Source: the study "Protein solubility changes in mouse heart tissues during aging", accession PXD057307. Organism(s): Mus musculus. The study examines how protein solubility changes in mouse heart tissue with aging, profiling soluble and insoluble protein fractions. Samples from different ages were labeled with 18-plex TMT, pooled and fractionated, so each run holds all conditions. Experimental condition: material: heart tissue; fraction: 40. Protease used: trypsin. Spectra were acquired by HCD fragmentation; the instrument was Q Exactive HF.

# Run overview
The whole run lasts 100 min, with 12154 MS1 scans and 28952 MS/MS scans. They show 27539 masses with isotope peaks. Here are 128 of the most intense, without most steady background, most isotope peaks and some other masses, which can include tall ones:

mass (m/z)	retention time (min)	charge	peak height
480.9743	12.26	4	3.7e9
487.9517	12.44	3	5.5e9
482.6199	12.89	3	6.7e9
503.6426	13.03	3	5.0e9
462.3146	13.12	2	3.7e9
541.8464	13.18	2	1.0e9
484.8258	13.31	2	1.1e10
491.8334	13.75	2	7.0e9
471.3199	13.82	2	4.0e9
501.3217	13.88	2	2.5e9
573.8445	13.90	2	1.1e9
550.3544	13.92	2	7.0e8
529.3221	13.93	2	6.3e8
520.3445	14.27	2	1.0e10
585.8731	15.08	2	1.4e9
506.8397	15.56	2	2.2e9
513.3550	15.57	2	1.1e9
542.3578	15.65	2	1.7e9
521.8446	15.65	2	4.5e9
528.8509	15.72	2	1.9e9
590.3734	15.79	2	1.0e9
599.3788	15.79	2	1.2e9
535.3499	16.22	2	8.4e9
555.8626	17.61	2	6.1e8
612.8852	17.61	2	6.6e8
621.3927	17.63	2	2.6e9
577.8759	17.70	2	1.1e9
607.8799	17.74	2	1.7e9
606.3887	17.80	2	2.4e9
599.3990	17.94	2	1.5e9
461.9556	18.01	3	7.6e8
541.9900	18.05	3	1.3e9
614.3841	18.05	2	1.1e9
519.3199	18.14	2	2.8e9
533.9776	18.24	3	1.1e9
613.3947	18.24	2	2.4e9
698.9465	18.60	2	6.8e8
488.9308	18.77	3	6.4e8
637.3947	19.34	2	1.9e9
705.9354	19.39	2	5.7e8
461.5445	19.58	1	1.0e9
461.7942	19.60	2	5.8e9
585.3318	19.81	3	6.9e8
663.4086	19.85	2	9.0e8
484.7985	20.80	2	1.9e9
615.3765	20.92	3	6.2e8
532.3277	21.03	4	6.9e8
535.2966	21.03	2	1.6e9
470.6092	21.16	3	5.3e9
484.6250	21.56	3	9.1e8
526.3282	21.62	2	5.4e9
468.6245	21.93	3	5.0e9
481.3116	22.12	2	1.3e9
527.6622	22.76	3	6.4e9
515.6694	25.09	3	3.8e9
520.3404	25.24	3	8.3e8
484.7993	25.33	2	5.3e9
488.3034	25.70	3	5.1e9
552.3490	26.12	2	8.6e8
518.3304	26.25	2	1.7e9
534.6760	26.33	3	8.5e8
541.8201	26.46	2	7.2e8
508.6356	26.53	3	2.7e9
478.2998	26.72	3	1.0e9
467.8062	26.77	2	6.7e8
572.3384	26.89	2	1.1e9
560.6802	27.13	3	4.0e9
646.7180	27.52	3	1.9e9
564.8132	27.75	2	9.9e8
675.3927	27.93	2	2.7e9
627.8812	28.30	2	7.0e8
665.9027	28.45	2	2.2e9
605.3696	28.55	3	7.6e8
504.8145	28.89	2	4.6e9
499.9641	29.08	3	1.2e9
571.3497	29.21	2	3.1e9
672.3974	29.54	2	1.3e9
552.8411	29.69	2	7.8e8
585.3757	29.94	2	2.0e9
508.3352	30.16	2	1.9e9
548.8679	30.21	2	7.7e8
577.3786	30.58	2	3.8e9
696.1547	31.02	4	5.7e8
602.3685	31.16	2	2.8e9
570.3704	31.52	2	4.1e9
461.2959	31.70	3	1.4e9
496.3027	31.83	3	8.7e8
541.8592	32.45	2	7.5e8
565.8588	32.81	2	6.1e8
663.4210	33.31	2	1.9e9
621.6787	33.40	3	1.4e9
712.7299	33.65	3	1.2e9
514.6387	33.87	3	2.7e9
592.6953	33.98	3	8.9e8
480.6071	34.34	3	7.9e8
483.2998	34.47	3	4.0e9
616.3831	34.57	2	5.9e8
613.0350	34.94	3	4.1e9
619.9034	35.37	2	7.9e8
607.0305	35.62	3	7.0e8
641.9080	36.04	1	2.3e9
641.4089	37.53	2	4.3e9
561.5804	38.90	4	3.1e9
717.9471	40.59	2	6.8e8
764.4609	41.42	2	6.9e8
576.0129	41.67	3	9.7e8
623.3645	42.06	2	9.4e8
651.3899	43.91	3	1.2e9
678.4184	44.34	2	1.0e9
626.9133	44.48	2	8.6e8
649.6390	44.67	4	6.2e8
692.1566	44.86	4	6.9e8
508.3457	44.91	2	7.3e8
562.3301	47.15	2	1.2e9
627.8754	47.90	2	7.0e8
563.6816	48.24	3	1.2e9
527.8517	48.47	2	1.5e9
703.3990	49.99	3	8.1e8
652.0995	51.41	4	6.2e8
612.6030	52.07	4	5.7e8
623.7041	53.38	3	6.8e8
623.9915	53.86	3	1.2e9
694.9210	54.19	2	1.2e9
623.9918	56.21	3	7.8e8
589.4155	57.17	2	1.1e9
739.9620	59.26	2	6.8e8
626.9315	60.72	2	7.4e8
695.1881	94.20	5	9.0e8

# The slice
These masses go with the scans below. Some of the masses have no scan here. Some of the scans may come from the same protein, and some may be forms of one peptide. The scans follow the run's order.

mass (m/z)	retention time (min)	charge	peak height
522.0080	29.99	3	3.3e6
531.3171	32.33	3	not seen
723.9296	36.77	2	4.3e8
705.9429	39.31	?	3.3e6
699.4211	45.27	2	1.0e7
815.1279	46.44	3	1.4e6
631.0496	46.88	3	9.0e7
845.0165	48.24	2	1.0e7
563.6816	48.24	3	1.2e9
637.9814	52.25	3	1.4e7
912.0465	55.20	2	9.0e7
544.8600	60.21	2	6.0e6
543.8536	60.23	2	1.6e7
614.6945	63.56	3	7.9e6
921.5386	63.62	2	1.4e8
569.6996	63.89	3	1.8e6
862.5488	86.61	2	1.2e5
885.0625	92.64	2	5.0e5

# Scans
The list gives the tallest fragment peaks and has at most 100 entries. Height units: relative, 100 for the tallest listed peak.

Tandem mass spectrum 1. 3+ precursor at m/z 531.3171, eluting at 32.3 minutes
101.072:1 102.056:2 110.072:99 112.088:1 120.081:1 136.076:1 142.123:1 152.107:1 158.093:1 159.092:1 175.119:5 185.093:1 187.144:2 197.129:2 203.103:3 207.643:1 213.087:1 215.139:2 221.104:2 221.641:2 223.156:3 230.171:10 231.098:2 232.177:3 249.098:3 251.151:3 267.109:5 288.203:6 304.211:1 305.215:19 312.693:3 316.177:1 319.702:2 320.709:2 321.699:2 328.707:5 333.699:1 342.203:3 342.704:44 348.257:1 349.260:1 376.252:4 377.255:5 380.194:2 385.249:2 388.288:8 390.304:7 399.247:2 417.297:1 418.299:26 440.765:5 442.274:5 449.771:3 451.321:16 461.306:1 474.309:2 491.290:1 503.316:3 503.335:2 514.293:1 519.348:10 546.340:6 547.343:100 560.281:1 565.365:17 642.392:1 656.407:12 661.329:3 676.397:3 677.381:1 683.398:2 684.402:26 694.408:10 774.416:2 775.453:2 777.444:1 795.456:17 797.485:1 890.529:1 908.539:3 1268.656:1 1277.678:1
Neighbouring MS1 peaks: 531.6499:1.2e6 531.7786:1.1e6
Fragment assignments: 451.321 -> y1 +K(tmtpro); 565.365 -> y2 +N; 694.408 -> y3 +E; 795.456 -> y4 +T; 908.539 -> y5 +L; 418.299 -> b1 +(tmtpro)-L; 547.343 -> b2 +E; 684.402 -> b3 +H; 342.704 -> b3++; 797.485 -> b4 +L; 399.247 -> b4++; 449.771 -> b5++ +T; 514.293 -> b6++ +E; 676.397 -> y3-H2O; 677.381 -> y3-NH3; 777.444 -> y4-H2O; 890.529 -> y5-H2O; 333.699 -> b3-H2O++; 440.765 -> b5-H2O++; 390.304 -> a1; 519.348 -> a2; 656.407 -> a3; 187.144 -> internal-LT-CO; 197.129 -> internal-LT-H2O; 203.103 -> internal-TE-CO; 213.087 -> internal-TE-H2O; 215.139 -> internal-LT; 223.156 -> internal-HL-CO; 231.098 -> internal-TE; 249.098 -> internal-EH-H2O; 251.151 -> internal-HL; 267.109 -> internal-EH; 380.194 -> internal-EHL; 102.056 -> imm E; 110.072 -> imm H; 305.215 -> cleaved tag
Hits: {"(tmtpro)-LEHLTENK(tmtpro)": "99%"}

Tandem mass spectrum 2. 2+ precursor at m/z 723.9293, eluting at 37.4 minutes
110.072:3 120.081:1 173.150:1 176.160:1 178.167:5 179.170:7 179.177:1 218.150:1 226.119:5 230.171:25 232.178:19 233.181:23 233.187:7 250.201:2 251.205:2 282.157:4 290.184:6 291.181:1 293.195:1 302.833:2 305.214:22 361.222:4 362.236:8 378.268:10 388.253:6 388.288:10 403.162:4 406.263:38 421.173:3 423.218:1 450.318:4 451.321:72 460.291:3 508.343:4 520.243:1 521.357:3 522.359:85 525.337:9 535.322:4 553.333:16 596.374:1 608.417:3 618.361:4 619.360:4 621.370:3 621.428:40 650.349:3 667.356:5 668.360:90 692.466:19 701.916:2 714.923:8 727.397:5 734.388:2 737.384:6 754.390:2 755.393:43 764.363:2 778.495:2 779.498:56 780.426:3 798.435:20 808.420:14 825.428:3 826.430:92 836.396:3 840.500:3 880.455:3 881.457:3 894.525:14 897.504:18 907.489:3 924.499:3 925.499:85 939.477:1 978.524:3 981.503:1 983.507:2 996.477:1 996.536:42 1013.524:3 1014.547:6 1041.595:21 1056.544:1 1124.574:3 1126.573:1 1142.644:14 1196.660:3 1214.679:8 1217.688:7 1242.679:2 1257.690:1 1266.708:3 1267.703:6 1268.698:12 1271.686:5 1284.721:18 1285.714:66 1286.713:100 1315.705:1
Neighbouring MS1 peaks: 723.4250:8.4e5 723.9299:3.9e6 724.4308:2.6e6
Fragment assignments: 451.321 -> y1 +K(tmtpro); 522.359 -> y2 +A; 621.428 -> y3 +V; 692.466 -> y4 +A; 779.498 -> y5 +S; 894.525 -> y6 +D; 1041.595 -> y7 +F; 406.263 -> b1 +(tmtpro)-T; 553.333 -> b2 +F; 668.360 -> b3 +D; 755.393 -> b4 +S; 826.430 -> b5 +A; 925.499 -> b6 +V; 996.536 -> b7 +A; 535.322 -> b2-H2O; 650.349 -> b3-H2O; 737.384 -> b4-H2O; 808.420 -> b5-H2O; 907.489 -> b6-H2O; 978.524 -> b7-H2O; 378.268 -> a1; 525.337 -> a2; 727.397 -> a4; 798.435 -> a5; 897.504 -> a6; 714.923 -> precursor-H2O++; 421.173 -> internal-FDSA; 120.081 -> imm F; 305.214 -> cleaved tag
Hits: {"(tmtpro)-TFDSAVAK(tmtpro)": "99%"}

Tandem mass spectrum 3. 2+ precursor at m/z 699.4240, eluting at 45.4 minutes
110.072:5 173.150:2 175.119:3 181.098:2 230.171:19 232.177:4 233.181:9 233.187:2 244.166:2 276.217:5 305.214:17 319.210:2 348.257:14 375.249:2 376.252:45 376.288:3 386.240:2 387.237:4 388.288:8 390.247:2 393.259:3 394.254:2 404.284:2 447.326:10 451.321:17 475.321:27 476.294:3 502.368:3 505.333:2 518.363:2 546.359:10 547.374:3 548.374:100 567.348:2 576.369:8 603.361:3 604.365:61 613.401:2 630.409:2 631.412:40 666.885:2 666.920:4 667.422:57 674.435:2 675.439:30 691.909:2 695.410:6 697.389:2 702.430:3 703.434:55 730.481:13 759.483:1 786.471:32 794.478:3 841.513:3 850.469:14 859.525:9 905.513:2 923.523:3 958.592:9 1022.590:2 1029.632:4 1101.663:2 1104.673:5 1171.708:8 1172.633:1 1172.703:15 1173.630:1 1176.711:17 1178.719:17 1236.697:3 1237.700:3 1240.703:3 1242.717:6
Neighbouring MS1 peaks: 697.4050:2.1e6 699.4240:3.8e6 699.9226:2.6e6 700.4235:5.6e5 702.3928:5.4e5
Fragment assignments: 451.321 -> y1 +K(tmtpro); 548.374 -> y2 +P; 695.410 -> y3 +M(ox); 794.478 -> y4 +V; 923.523 -> y5 +E; 1022.590 -> y6 +V; 376.252 -> b1 +(tmtpro)-A; 475.321 -> b2 +V; 604.365 -> b3 +E; 703.434 -> b4 +V; 850.469 -> b5 +M(ox); 631.412 -> y3-CH4SO; 730.481 -> y4-CH4SO; 859.525 -> y5-CH4SO; 905.513 -> y5-H2O; 958.592 -> y6-CH4SO; 786.471 -> b5-CH4SO; 348.257 -> a1; 447.326 -> a2; 576.369 -> a3; 675.439 -> a4; 667.422 -> precursor-CH4SO++; 305.214 -> cleaved tag
Hits: {"(tmtpro)-AVEVM(ox)PK(tmtpro)": "99%"}

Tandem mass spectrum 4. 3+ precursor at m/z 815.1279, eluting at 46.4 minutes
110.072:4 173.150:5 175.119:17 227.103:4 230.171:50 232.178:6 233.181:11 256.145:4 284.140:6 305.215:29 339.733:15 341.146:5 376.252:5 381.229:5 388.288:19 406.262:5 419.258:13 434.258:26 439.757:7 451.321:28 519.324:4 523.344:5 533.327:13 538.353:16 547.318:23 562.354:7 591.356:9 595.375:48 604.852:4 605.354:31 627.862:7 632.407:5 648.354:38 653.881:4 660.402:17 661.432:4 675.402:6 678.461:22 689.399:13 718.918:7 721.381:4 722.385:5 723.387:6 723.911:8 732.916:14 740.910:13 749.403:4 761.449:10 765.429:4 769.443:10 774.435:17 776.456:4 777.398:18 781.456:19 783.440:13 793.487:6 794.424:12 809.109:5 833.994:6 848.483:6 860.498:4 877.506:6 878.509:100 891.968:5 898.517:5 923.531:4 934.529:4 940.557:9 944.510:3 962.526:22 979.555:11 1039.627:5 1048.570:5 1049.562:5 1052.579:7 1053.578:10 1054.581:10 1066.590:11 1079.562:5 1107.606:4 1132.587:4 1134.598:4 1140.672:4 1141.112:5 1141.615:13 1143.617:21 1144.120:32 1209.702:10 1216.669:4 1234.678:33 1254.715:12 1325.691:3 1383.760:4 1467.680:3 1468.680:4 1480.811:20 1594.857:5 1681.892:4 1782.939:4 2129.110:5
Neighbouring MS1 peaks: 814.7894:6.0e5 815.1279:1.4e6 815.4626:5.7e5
Fragment assignments: 451.321 -> y1 +K(tmtpro); 538.353 -> y2 +S; 595.375 -> y3 +G; 781.456 -> y4 +W; 878.509 -> y5 +P; 439.757 -> y5++; 979.555 -> y6 +T; 1066.590 -> y7 +S; 1234.678 -> y9 +PA; 833.994 -> y10++ +K(tmtpro); 898.517 -> y11++ +E; 434.258 -> b1 +(tmtpro)-E; 533.327 -> b2 +V; 648.354 -> b3 +D; 777.398 -> b4 +E; 1209.702 -> b5 +K(tmtpro); 605.354 -> b5++; 653.881 -> b6++ +P; 689.399 -> b7++ +A; 732.916 -> b8++ +S; 783.440 -> b9++ +T; 860.498 -> y5-H2O; 962.526 -> y6-NH3; 1048.570 -> y7-H2O; 1049.562 -> y7-NH3; 1216.669 -> y9-H2O; 723.911 -> b8-H2O++; 774.435 -> b9-H2O++; 944.510 -> b12-H2O++; 406.262 -> a1; 749.403 -> a4; 256.145 -> internal-PW-CO; 284.140 -> internal-PW; 562.354 -> internal-EK(tmtpro); 305.215 -> cleaved tag
Hits: {"(tmtpro)-EVDEK(tmtpro)PASTPWGSK(tmtpro)": "99%"}

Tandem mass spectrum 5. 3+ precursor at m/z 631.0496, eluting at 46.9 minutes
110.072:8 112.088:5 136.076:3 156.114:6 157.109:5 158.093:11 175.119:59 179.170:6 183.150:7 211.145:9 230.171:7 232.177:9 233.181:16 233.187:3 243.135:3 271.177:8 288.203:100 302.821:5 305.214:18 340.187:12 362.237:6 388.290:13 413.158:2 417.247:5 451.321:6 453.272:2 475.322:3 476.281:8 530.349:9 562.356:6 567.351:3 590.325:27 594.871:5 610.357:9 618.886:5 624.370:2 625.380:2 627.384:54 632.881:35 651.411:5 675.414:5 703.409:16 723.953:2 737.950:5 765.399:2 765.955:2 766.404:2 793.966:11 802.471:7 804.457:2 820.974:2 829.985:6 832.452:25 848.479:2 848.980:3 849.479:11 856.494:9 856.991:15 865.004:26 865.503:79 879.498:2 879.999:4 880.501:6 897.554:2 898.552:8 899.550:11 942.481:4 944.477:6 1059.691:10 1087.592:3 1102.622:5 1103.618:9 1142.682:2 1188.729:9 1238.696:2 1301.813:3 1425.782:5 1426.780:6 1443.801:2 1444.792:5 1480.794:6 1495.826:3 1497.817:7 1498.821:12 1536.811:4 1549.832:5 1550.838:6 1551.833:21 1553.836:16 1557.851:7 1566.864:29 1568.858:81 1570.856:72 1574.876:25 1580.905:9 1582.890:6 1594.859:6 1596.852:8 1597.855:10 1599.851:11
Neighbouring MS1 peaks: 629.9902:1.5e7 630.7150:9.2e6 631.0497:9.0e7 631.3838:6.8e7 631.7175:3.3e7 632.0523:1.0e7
Fragment assignments: 175.119 -> y1 +R; 288.203 -> y2 +L; 417.247 -> y3 +E; 627.384 -> y5 +PL; 1059.691 -> y6 +K(tmtpro); 530.349 -> y6++; 1188.729 -> y7 +E; 594.871 -> y7++; 1301.813 -> y8 +L; 651.411 -> y8++; 362.237 -> b1 +(tmtpro)-G; 476.281 -> b2 +N; 590.325 -> b3 +N; 703.409 -> b4 +L; 832.452 -> b5 +E; 632.881 -> b6++ +K(tmtpro); 737.950 -> b8++ +PL; 802.471 -> b9++ +E; 157.109 -> y1-H2O; 158.093 -> y1-NH3; 271.177 -> y2-NH3; 610.357 -> y5-NH3; 624.370 -> b6-NH3++; 793.966 -> b9-NH3++; 675.414 -> a4; 804.457 -> a5; 625.380 -> precursor-NH3+++; 340.187 -> internal-PLE; 453.272 -> internal-PLEL; 112.088 -> imm R-NH3; 305.214 -> cleaved tag
Hits: {"(tmtpro)-GNNLEK(tmtpro)PLELR": "99%"}

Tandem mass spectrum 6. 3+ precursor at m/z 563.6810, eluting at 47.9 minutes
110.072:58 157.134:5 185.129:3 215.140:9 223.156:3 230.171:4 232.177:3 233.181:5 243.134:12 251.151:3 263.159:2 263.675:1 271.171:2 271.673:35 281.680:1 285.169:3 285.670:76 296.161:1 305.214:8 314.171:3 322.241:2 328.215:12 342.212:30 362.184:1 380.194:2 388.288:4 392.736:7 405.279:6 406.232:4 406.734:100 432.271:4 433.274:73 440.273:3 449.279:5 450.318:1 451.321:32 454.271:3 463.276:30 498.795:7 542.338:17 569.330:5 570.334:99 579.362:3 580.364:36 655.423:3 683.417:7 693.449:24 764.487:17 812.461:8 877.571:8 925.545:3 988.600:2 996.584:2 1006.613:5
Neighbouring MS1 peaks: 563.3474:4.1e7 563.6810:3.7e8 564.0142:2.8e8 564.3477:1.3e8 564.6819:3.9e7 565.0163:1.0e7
Fragment assignments: 451.321 -> y1 +K(tmtpro); 580.364 -> y2 +E; 693.449 -> y3 +L; 764.487 -> y4 +A; 877.571 -> y5 +L; 1006.613 -> y6 +E; 433.274 -> b1 +(tmtpro)-Q; 570.334 -> b2 +H; 285.670 -> b2++; 683.417 -> b3 +I; 342.212 -> b3++; 812.461 -> b4 +E; 406.734 -> b4++; 925.545 -> b5 +L; 463.276 -> b5++; 996.584 -> b6 +A; 498.795 -> b6++; 281.680 -> y2-H2O++; 988.600 -> y6-H2O; 454.271 -> b5-H2O++; 405.279 -> a1; 542.338 -> a2; 655.423 -> a3; 157.134 -> internal-LA-CO; 185.129 -> internal-LA; 215.140 -> internal-IE-CO; 223.156 -> internal-HI-CO; 243.134 -> internal-IE; 251.151 -> internal-HI; 296.161 -> internal-ELA-H2O; 314.171 -> internal-ELA; 362.184 -> internal-HIE-H2O; 380.194 -> internal-HIE; 110.072 -> imm H; 305.214 -> cleaved tag
Hits: {"(tmtpro)-QHIELALEK(tmtpro)": "99%"}

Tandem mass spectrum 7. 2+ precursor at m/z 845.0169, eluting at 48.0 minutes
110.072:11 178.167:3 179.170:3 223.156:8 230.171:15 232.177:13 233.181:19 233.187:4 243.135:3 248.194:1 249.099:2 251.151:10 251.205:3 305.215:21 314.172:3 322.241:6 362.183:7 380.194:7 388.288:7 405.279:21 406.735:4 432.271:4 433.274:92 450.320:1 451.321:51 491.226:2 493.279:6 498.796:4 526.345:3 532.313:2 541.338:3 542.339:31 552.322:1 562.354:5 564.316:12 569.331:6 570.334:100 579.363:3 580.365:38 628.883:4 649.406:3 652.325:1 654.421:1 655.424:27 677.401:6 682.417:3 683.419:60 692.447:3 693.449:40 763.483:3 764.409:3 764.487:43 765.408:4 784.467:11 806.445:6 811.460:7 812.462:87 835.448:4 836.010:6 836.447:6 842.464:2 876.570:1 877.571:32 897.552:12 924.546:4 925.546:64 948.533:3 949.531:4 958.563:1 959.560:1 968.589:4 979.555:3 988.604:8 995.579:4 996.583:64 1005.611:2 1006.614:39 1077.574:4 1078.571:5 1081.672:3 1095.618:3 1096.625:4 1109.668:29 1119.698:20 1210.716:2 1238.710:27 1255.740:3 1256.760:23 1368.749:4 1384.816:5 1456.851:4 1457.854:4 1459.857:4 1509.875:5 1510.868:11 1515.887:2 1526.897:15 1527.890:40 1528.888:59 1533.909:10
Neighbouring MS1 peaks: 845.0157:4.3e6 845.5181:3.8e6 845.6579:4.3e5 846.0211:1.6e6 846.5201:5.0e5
The same neutral mass as scan 6, in a different charge state and at about the same time. The peaks in common include scan 6's b6, b6++, y1, y2, y3, y4, y5 and y6.
Fragment assignments: 451.321 -> y1 +K(tmtpro); 580.365 -> y2 +E; 693.449 -> y3 +L; 764.487 -> y4 +A; 877.571 -> y5 +L; 1006.614 -> y6 +E; 1119.698 -> y7 +I; 1256.760 -> y8 +H; 628.883 -> y8++; 433.274 -> b1 +(tmtpro)-Q; 570.334 -> b2 +H; 683.419 -> b3 +I; 812.462 -> b4 +E; 406.735 -> b4++; 925.546 -> b5 +L; 996.583 -> b6 +A; 498.796 -> b6++; 1109.668 -> b7 +L; 1238.710 -> b8 +E; 562.354 -> y2-H2O; 988.604 -> y6-H2O; 552.322 -> b2-H2O; 979.555 -> b6-NH3; 405.279 -> a1; 542.339 -> a2; 655.424 -> a3; 784.467 -> a4; 897.552 -> a5; 968.589 -> a6; 1081.672 -> a7; 1210.716 -> a8; 836.010 -> precursor-H2O++; 223.156 -> internal-HI-CO; 243.135 -> internal-IE; 251.151 -> internal-HI; 314.172 -> internal-ELA; 362.183 -> internal-HIE-H2O; 380.194 -> internal-HIE; 493.279 -> internal-HIEL; 110.072 -> imm H; 305.215 -> cleaved tag
Hits: {"(tmtpro)-QHIELALEK(tmtpro)": "99%"}

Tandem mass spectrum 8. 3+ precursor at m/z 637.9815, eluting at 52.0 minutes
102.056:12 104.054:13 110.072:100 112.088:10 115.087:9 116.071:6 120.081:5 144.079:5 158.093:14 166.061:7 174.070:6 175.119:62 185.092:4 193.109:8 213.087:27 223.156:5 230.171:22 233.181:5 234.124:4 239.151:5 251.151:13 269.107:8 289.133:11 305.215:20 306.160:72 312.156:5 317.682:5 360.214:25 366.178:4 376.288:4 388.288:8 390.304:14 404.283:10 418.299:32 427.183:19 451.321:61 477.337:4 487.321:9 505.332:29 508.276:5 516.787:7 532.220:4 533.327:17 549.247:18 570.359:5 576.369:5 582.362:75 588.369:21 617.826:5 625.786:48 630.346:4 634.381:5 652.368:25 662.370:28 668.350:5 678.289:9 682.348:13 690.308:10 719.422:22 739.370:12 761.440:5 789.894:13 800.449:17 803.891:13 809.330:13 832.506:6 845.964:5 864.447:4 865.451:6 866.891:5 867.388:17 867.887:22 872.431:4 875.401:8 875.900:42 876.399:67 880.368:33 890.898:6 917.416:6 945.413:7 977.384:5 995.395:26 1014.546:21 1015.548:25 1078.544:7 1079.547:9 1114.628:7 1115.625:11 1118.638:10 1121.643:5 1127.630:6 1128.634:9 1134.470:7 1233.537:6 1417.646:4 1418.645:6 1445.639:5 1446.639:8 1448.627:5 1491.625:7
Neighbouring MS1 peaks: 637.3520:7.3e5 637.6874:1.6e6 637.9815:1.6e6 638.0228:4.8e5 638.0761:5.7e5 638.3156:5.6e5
Fragment assignments: 175.119 -> y1 +R; 306.160 -> y2 +M; 549.247 -> y4 +NE; 678.289 -> y5 +E; 809.330 -> y6 +M; 880.368 -> y7 +A; 995.395 -> y8 +D; 625.786 -> y10++ +VR; 690.308 -> y11++ +E; 404.283 -> b1 +(tmtpro)-V; 533.327 -> b2 +E; 662.370 -> b3 +E; 761.440 -> b4 +V; 516.787 -> b6++ +RD; 617.826 -> b8++ +AM; 682.348 -> b9++ +E; 739.370 -> b10++ +N; 803.891 -> b11++ +E; 158.093 -> y1-NH3; 289.133 -> y2-NH3; 532.220 -> y4-NH3; 977.384 -> y8-H2O; 1134.470 -> y9-NH3; 1233.537 -> y10-NH3; 1491.625 -> y12-NH3; 1015.548 -> b6-NH3; 508.276 -> b6-NH3++; 376.288 -> a1; 505.332 -> a2; 634.381 -> a3; 102.056 -> imm E; 104.054 -> imm M; 112.088 -> imm R-NH3; 305.215 -> cleaved tag
Hits: {"(tmtpro)-VEEVRDAMENEMR": "99%"}

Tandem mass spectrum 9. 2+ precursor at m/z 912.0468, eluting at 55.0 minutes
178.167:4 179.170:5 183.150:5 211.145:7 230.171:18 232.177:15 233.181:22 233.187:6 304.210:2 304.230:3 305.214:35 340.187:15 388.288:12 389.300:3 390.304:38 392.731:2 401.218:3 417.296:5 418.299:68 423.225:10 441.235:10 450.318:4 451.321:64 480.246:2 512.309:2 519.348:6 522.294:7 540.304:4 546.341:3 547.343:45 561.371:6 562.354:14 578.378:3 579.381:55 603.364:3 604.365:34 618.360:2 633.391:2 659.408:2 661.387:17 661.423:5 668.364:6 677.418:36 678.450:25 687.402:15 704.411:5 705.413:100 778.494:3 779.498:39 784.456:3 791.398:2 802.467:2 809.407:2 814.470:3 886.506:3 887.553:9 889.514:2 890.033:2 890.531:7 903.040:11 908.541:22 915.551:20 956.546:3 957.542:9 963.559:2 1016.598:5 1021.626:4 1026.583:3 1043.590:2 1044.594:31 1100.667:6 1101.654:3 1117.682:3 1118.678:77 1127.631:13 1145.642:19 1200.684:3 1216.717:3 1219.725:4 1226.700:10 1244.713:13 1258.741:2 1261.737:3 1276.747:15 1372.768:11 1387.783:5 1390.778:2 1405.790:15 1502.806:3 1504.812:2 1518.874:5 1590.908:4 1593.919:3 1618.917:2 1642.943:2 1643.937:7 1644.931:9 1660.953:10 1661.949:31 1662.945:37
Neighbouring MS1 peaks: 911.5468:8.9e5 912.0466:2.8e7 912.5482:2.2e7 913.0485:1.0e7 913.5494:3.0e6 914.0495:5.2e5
Fragment assignments: 451.321 -> y1 +K(tmtpro); 579.381 -> y2 +Q; 678.450 -> y3 +V; 779.498 -> y4 +T; 908.541 -> y5 +E; 1021.626 -> y6 +L; 1118.678 -> y7 +P; 1219.725 -> y8 +T; 1276.747 -> y9 +G; 1405.790 -> y10 +E; 418.299 -> b1 +(tmtpro)-I; 547.343 -> b2 +E; 604.365 -> b3 +G; 705.413 -> b4 +T; 802.467 -> b5 +P; 915.551 -> b6 +L; 1044.594 -> b7 +E; 1145.642 -> b8 +T; 1244.713 -> b9 +V; 1372.768 -> b10 +Q; 561.371 -> y2-H2O; 562.354 -> y2-NH3; 661.423 -> y3-NH3; 890.531 -> y5-H2O; 1100.667 -> y7-H2O; 1101.654 -> y7-NH3; 1258.741 -> y9-H2O; 1387.783 -> y10-H2O; 687.402 -> b4-H2O; 784.456 -> b5-H2O; 1026.583 -> b7-H2O; 1127.631 -> b8-H2O; 1226.700 -> b9-H2O; 390.304 -> a1; 519.348 -> a2; 677.418 -> a4; 887.553 -> a6; 1016.598 -> a7; 1216.717 -> a9; 903.040 -> precursor-H2O++; 183.150 -> internal-PL-CO; 211.145 -> internal-PL; 340.187 -> internal-PLE; 441.235 -> internal-TPLE; 540.304 -> internal-PLETV; 668.364 -> internal-PLETVQ; 305.214 -> cleaved tag
Hits: {"(tmtpro)-IEGTPLETVQK(tmtpro)": "99%"}

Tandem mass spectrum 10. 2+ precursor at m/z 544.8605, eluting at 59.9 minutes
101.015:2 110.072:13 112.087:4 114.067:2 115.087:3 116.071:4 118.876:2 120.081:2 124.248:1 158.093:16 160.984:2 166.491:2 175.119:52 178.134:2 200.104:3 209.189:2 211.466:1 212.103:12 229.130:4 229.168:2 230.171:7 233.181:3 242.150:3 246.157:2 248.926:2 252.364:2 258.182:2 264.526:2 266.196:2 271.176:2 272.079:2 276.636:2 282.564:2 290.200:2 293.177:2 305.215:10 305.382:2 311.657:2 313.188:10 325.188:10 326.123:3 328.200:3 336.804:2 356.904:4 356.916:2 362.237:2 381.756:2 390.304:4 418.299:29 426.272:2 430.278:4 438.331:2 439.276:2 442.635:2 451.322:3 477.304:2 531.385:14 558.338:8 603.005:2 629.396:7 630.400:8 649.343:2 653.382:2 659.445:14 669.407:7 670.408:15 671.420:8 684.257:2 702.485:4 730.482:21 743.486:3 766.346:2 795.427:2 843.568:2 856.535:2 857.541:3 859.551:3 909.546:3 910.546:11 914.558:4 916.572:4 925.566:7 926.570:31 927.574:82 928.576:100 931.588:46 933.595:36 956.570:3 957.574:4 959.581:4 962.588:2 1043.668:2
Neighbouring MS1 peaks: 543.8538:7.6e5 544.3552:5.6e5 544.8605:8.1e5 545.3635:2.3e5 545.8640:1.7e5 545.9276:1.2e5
Fragment assignments: 175.119 -> y1 +R; 246.157 -> y2 +A; 430.278 -> y4 +AL; 558.338 -> y5 +Q; 671.420 -> y6 +L; 418.299 -> b1 +(tmtpro)-L; 531.385 -> b2 +L; 659.445 -> b3 +Q; 730.482 -> b4 +A; 843.568 -> b5 +L; 158.093 -> y1-NH3; 229.130 -> y2-NH3; 390.304 -> a1; 702.485 -> a4; 313.188 -> internal-LQA; 426.272 -> internal-LQAL; 112.087 -> imm R-NH3; 305.215 -> cleaved tag
Hits: {"(tmtpro)-LLQALAR": "90%", "(tmtpro)-LLQAIAR": "5%"}
The I/L forms fit the peaks equally well.

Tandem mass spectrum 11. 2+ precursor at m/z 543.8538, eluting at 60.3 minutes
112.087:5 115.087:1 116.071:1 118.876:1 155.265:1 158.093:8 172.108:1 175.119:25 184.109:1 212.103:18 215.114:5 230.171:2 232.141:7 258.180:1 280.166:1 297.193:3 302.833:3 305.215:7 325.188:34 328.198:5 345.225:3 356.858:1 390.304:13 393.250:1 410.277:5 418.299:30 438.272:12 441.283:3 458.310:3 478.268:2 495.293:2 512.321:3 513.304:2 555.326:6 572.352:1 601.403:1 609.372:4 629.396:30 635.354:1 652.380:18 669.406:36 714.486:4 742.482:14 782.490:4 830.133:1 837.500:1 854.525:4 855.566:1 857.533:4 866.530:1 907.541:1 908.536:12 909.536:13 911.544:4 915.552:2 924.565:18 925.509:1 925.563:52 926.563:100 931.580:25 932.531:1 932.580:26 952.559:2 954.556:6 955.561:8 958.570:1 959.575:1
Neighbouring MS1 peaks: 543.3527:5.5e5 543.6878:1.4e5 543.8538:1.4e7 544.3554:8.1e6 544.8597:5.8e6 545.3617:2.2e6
Fragment assignments: 175.119 -> y1 +R; 232.141 -> y2 +G; 345.225 -> y3 +L; 458.310 -> y4 +L; 572.352 -> y5 +N; 669.406 -> y6 +P; 418.299 -> b1 +(tmtpro)-L; 629.396 -> b3 +PN; 742.482 -> b4 +L; 855.566 -> b5 +L; 158.093 -> y1-NH3; 215.114 -> y2-NH3; 328.198 -> y3-NH3; 441.283 -> y4-NH3; 555.326 -> y5-NH3; 652.380 -> y6-NH3; 390.304 -> a1; 601.403 -> a3; 714.486 -> a4; 325.188 -> internal-PNL; 438.272 -> internal-PNLL; 495.293 -> internal-PNLLG; 112.087 -> imm R-NH3; 305.215 -> cleaved tag
Hits: {"(tmtpro)-LPNLLGR": "99%"}

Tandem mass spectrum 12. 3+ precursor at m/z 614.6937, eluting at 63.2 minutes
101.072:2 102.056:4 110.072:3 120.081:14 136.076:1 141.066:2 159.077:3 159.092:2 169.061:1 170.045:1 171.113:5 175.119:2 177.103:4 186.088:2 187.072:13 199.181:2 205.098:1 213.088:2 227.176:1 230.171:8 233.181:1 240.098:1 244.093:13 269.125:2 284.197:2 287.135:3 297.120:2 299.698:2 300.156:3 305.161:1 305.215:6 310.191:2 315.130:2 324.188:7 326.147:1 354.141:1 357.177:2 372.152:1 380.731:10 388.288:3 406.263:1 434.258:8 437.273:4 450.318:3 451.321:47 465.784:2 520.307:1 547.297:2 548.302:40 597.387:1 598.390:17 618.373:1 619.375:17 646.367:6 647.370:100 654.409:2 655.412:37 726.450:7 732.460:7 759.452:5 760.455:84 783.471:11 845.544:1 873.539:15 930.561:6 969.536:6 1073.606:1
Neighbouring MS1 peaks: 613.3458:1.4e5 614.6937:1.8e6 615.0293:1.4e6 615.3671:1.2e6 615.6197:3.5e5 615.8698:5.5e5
Fragment assignments: 451.321 -> y1 +K(tmtpro); 598.390 -> y2 +F; 299.698 -> y2++; 655.412 -> y3 +G; 726.450 -> y4 +A; 783.471 -> y5 +G; 969.536 -> y7 +GE; 434.258 -> b1 +(tmtpro)-E; 548.302 -> b2 +N; 647.370 -> b3 +V; 760.455 -> b4 +L; 873.539 -> b5 +I; 930.561 -> b6 +G; 406.263 -> a1; 520.307 -> a2; 619.375 -> a3; 732.460 -> a4; 845.544 -> a5; 159.077 -> internal-GE-CO; 169.061 -> internal-GE-H2O; 171.113 -> internal-IG; 177.103 -> internal-GF-CO; 186.088 -> internal-GAG; 187.072 -> internal-GE; 199.181 -> internal-LI-CO; 205.098 -> internal-GF; 227.176 -> internal-LI; 244.093 -> internal-GEG; 284.197 -> internal-LIG; 300.156 -> internal-IGE; 315.130 -> internal-GEGA; 357.177 -> internal-IGEG; 102.056 -> imm E; 120.081 -> imm F; 305.215 -> cleaved tag
Hits: {"(tmtpro)-ENVLIGEGAGFK(tmtpro)": "99%"}

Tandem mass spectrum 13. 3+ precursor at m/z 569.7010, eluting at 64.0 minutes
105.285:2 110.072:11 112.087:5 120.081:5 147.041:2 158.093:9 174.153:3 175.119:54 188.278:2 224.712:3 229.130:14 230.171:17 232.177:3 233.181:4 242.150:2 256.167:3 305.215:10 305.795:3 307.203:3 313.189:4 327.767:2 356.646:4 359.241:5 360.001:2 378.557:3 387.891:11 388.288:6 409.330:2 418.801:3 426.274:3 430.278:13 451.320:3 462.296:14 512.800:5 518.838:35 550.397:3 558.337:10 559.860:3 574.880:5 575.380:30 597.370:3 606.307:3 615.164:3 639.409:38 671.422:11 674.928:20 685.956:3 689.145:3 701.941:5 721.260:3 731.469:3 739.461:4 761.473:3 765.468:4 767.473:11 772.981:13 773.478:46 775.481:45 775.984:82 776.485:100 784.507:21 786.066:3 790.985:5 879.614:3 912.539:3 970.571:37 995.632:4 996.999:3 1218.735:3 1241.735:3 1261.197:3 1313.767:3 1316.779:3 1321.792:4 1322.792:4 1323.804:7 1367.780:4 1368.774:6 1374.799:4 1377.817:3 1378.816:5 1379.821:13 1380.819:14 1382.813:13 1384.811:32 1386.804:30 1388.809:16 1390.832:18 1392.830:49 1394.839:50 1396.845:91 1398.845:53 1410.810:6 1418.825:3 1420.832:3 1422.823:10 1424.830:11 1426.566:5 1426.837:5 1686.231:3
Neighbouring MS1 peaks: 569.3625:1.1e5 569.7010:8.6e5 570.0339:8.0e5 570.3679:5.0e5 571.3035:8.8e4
Against scan 10, this peptide measures about 618.37 Da heavier. Recurring here: scan 10's y1, y4, y5 and y6.
Fragment assignments: 175.119 -> y1 +R; 359.241 -> y3 +LA; 430.278 -> y4 +A; 558.337 -> y5 +Q; 671.422 -> y6 +L; 784.507 -> y7 +L; 970.571 -> y9 +GE; 462.296 -> b3++ +(tmtpro)-K(tmtpro)GE; 518.838 -> b4++ +L; 575.380 -> b5++ +L; 639.409 -> b6++ +Q; 674.928 -> b7++ +A; 731.469 -> b8++ +L; 158.093 -> y1-NH3; 229.130 -> y2-NH3; 767.473 -> y7-NH3; 256.167 -> internal-ALA; 313.189 -> internal-LQA; 426.274 -> internal-LLQA; 112.087 -> imm R-NH3; 305.215 -> cleaved tag
Hits: {"(tmtpro)-K(tmtpro)GELLQALAR": "99%"}

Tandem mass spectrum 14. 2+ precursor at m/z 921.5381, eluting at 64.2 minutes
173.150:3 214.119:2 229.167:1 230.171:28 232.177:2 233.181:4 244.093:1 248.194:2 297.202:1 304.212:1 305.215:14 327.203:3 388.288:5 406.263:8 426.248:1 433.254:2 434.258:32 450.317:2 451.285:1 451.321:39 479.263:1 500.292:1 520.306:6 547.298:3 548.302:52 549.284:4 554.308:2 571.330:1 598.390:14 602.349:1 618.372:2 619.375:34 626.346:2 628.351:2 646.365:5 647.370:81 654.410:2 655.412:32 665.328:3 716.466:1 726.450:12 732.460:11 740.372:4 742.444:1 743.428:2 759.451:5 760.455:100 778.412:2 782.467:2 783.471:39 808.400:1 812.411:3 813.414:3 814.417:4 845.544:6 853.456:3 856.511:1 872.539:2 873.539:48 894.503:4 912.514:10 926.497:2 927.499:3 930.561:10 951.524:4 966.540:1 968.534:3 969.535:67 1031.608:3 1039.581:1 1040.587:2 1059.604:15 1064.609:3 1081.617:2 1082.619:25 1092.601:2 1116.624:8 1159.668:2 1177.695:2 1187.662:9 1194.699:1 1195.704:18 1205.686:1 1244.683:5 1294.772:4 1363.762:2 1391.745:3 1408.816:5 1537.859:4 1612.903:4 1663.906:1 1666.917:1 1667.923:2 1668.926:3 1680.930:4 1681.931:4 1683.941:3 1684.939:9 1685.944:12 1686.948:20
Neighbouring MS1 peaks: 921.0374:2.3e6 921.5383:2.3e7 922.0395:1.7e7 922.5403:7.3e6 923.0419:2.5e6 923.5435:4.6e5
The same neutral mass as scan 12, in a different charge state. The peaks in common include scan 12's b5, b6, y1, y2, y3, y4, y5 and y7.
Fragment assignments: 451.321 -> y1 +K(tmtpro); 598.390 -> y2 +F; 655.412 -> y3 +G; 726.450 -> y4 +A; 783.471 -> y5 +G; 912.514 -> y6 +E; 969.535 -> y7 +G; 1082.619 -> y8 +I; 1195.704 -> y9 +L; 1294.772 -> y10 +V; 1408.816 -> y11 +N; 434.258 -> b1 +(tmtpro)-E; 548.302 -> b2 +N; 647.370 -> b3 +V; 760.455 -> b4 +L; 873.539 -> b5 +I; 930.561 -> b6 +G; 1059.604 -> b7 +E; 1116.624 -> b8 +G; 1187.662 -> b9 +A; 1244.683 -> b10 +G; 1391.745 -> b11 +F; 894.503 -> y6-H2O; 951.524 -> y7-H2O; 1064.609 -> y8-H2O; 1177.695 -> y9-H2O; 742.444 -> b4-H2O; 743.428 -> b4-NH3; 856.511 -> b5-NH3; 406.263 -> a1; 520.306 -> a2; 619.375 -> a3; 732.460 -> a4; 845.544 -> a5; 1031.608 -> a7; 1159.668 -> a9; 1363.762 -> a11; 214.119 -> internal-NV; 244.093 -> internal-GEG; 327.203 -> internal-NVL; 305.215 -> cleaved tag
Hits: {"(tmtpro)-ENVLIGEGAGFK(tmtpro)": "99%"}

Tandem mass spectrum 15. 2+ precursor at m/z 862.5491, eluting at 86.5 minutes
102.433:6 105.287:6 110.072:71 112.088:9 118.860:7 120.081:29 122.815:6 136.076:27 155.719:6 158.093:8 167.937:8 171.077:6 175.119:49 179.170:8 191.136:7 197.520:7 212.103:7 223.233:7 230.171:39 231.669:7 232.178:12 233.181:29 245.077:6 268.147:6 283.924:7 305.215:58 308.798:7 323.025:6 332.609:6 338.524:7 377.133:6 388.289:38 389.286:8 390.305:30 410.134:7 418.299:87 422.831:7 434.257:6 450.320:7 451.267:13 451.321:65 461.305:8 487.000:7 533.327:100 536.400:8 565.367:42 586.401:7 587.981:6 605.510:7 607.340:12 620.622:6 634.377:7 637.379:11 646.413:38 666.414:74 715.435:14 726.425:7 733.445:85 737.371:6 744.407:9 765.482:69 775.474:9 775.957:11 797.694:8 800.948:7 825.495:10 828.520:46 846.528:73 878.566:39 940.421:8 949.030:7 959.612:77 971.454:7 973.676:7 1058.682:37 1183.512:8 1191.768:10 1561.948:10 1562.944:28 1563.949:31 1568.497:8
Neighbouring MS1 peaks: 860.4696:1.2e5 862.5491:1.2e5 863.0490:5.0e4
Fragment assignments: 451.321 -> y1 +K(tmtpro); 565.367 -> y2 +N; 666.414 -> y3 +T; 765.482 -> y4 +V; 878.566 -> y5 +I; 1191.768 -> y8 +LSI; 418.299 -> b1 +(tmtpro)-L; 533.327 -> b2 +D; 646.413 -> b3 +L; 733.445 -> b4 +S; 846.528 -> b5 +I; 959.612 -> b6 +I; 1058.682 -> b7 +V; 715.435 -> b4-H2O; 828.520 -> b5-H2O; 390.305 -> a1; 305.215 -> cleaved tag
Hits: {"(tmtpro)-LDLSIIVTNK(tmtpro)": "99%"}

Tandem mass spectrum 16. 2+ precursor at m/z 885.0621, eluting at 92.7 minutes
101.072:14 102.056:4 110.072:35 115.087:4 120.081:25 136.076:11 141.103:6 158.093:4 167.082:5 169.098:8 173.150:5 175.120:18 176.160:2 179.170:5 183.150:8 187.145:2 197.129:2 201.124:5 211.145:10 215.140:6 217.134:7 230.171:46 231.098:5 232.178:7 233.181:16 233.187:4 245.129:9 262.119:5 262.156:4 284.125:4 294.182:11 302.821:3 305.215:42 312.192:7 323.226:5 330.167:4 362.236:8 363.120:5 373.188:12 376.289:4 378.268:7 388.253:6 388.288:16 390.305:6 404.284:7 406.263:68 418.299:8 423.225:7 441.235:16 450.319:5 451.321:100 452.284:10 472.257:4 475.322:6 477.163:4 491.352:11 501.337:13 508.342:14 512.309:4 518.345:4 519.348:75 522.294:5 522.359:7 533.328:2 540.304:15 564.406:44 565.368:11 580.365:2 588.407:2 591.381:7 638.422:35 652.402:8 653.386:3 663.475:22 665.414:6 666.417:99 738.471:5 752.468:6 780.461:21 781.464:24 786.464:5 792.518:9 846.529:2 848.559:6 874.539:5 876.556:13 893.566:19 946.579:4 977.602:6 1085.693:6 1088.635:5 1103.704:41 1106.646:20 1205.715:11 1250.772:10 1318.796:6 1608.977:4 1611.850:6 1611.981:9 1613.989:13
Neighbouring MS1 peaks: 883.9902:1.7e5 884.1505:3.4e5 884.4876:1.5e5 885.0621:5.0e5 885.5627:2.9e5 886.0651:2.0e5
Fragment assignments: 451.321 -> y1 +K(tmtpro); 564.406 -> y2 +I; 663.475 -> y3 +V; 792.518 -> y4 +E; 893.566 -> y5 +T; 1103.704 -> y7 +PL; 1250.772 -> y8 +F; 406.263 -> b1 +(tmtpro)-T; 519.348 -> b2 +L; 666.417 -> b3 +F; 876.556 -> b5 +PL; 977.602 -> b6 +T; 1106.646 -> b7 +E; 1205.715 -> b8 +V; 1318.796 -> b9 +I; 1085.693 -> y7-H2O; 501.337 -> b2-H2O; 1088.635 -> b7-H2O; 378.268 -> a1; 491.352 -> a2; 638.422 -> a3; 848.559 -> a5; 183.150 -> internal-PL-CO; 187.145 -> internal-LT-CO; 197.129 -> internal-LT-H2O; 211.145 -> internal-PL; 215.140 -> internal-LT; 217.134 -> internal-FP-CO; 231.098 -> internal-TE; 245.129 -> internal-FP; 294.182 -> internal-PLT-H2O; 312.192 -> internal-PLT; 330.167 -> internal-TEV; 441.235 -> internal-PLTE; 540.304 -> internal-PLTEV; 653.386 -> internal-PLTEVI; 102.056 -> imm E; 120.081 -> imm F; 305.215 -> cleaved tag
Hits: {"(tmtpro)-TLFPLTEVIK(tmtpro)": "99%"}

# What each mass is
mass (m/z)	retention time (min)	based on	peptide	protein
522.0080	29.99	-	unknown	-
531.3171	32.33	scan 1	(tmtpro)-LEHLTENK(tmtpro)	Rock1
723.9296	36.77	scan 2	(tmtpro)-TFDSAVAK(tmtpro)	Immt
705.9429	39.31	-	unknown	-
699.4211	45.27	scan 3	(tmtpro)-AVEVM(ox)PK(tmtpro)	Gsn
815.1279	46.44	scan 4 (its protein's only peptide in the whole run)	(tmtpro)-EVDEK(tmtpro)PASTPWGSK(tmtpro)	Arpc1a (rests on one peptide)
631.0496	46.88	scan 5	(tmtpro)-GNNLEK(tmtpro)PLELR	Dsg2
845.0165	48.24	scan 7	(tmtpro)-QHIELALEK(tmtpro)	Immt
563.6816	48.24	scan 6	(tmtpro)-QHIELALEK(tmtpro)	Immt
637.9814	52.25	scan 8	(tmtpro)-VEEVRDAMENEMR	Immt
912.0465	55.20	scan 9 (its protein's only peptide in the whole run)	(tmtpro)-IEGTPLETVQK(tmtpro)	Ndufb3 (rests on one peptide)
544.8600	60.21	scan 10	(tmtpro)-LLQALAR	Trim54 (or a close relative)
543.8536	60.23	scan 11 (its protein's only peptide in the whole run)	(tmtpro)-LPNLLGR	Samm50 (rests on one peptide)
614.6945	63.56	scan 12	(tmtpro)-ENVLIGEGAGFK(tmtpro)	Acadm
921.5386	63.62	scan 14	(tmtpro)-ENVLIGEGAGFK(tmtpro)	Acadm
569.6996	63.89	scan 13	(tmtpro)-K(tmtpro)GELLQALAR	Trim54
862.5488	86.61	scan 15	(tmtpro)-LDLSIIVTNK(tmtpro)	Dsg2
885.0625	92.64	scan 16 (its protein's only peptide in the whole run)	(tmtpro)-TLFPLTEVIK(tmtpro)	Xrcc5 (rests on one peptide)

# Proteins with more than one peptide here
- Scans 2, 6, 7 and 8: 3 peptides of MICOS complex subunit Mic60 (Immt, Q8CAQ8). These scans cover residues 427-435, 443-450 and 467-479 of its 757 residues.
- Scans 5 and 15: 2 peptides of Desmoglein-2 (Dsg2, O55111). These scans cover residues 141-151 and 353-362 of its 1122 residues.
- Scans 10 and 13: 2 peptides of Tripartite motif-containing protein 54 (Trim54, Q9ERP3). These scans cover residues 228-237 of its 366 residues. 1 of the peptides could also come from a close relative.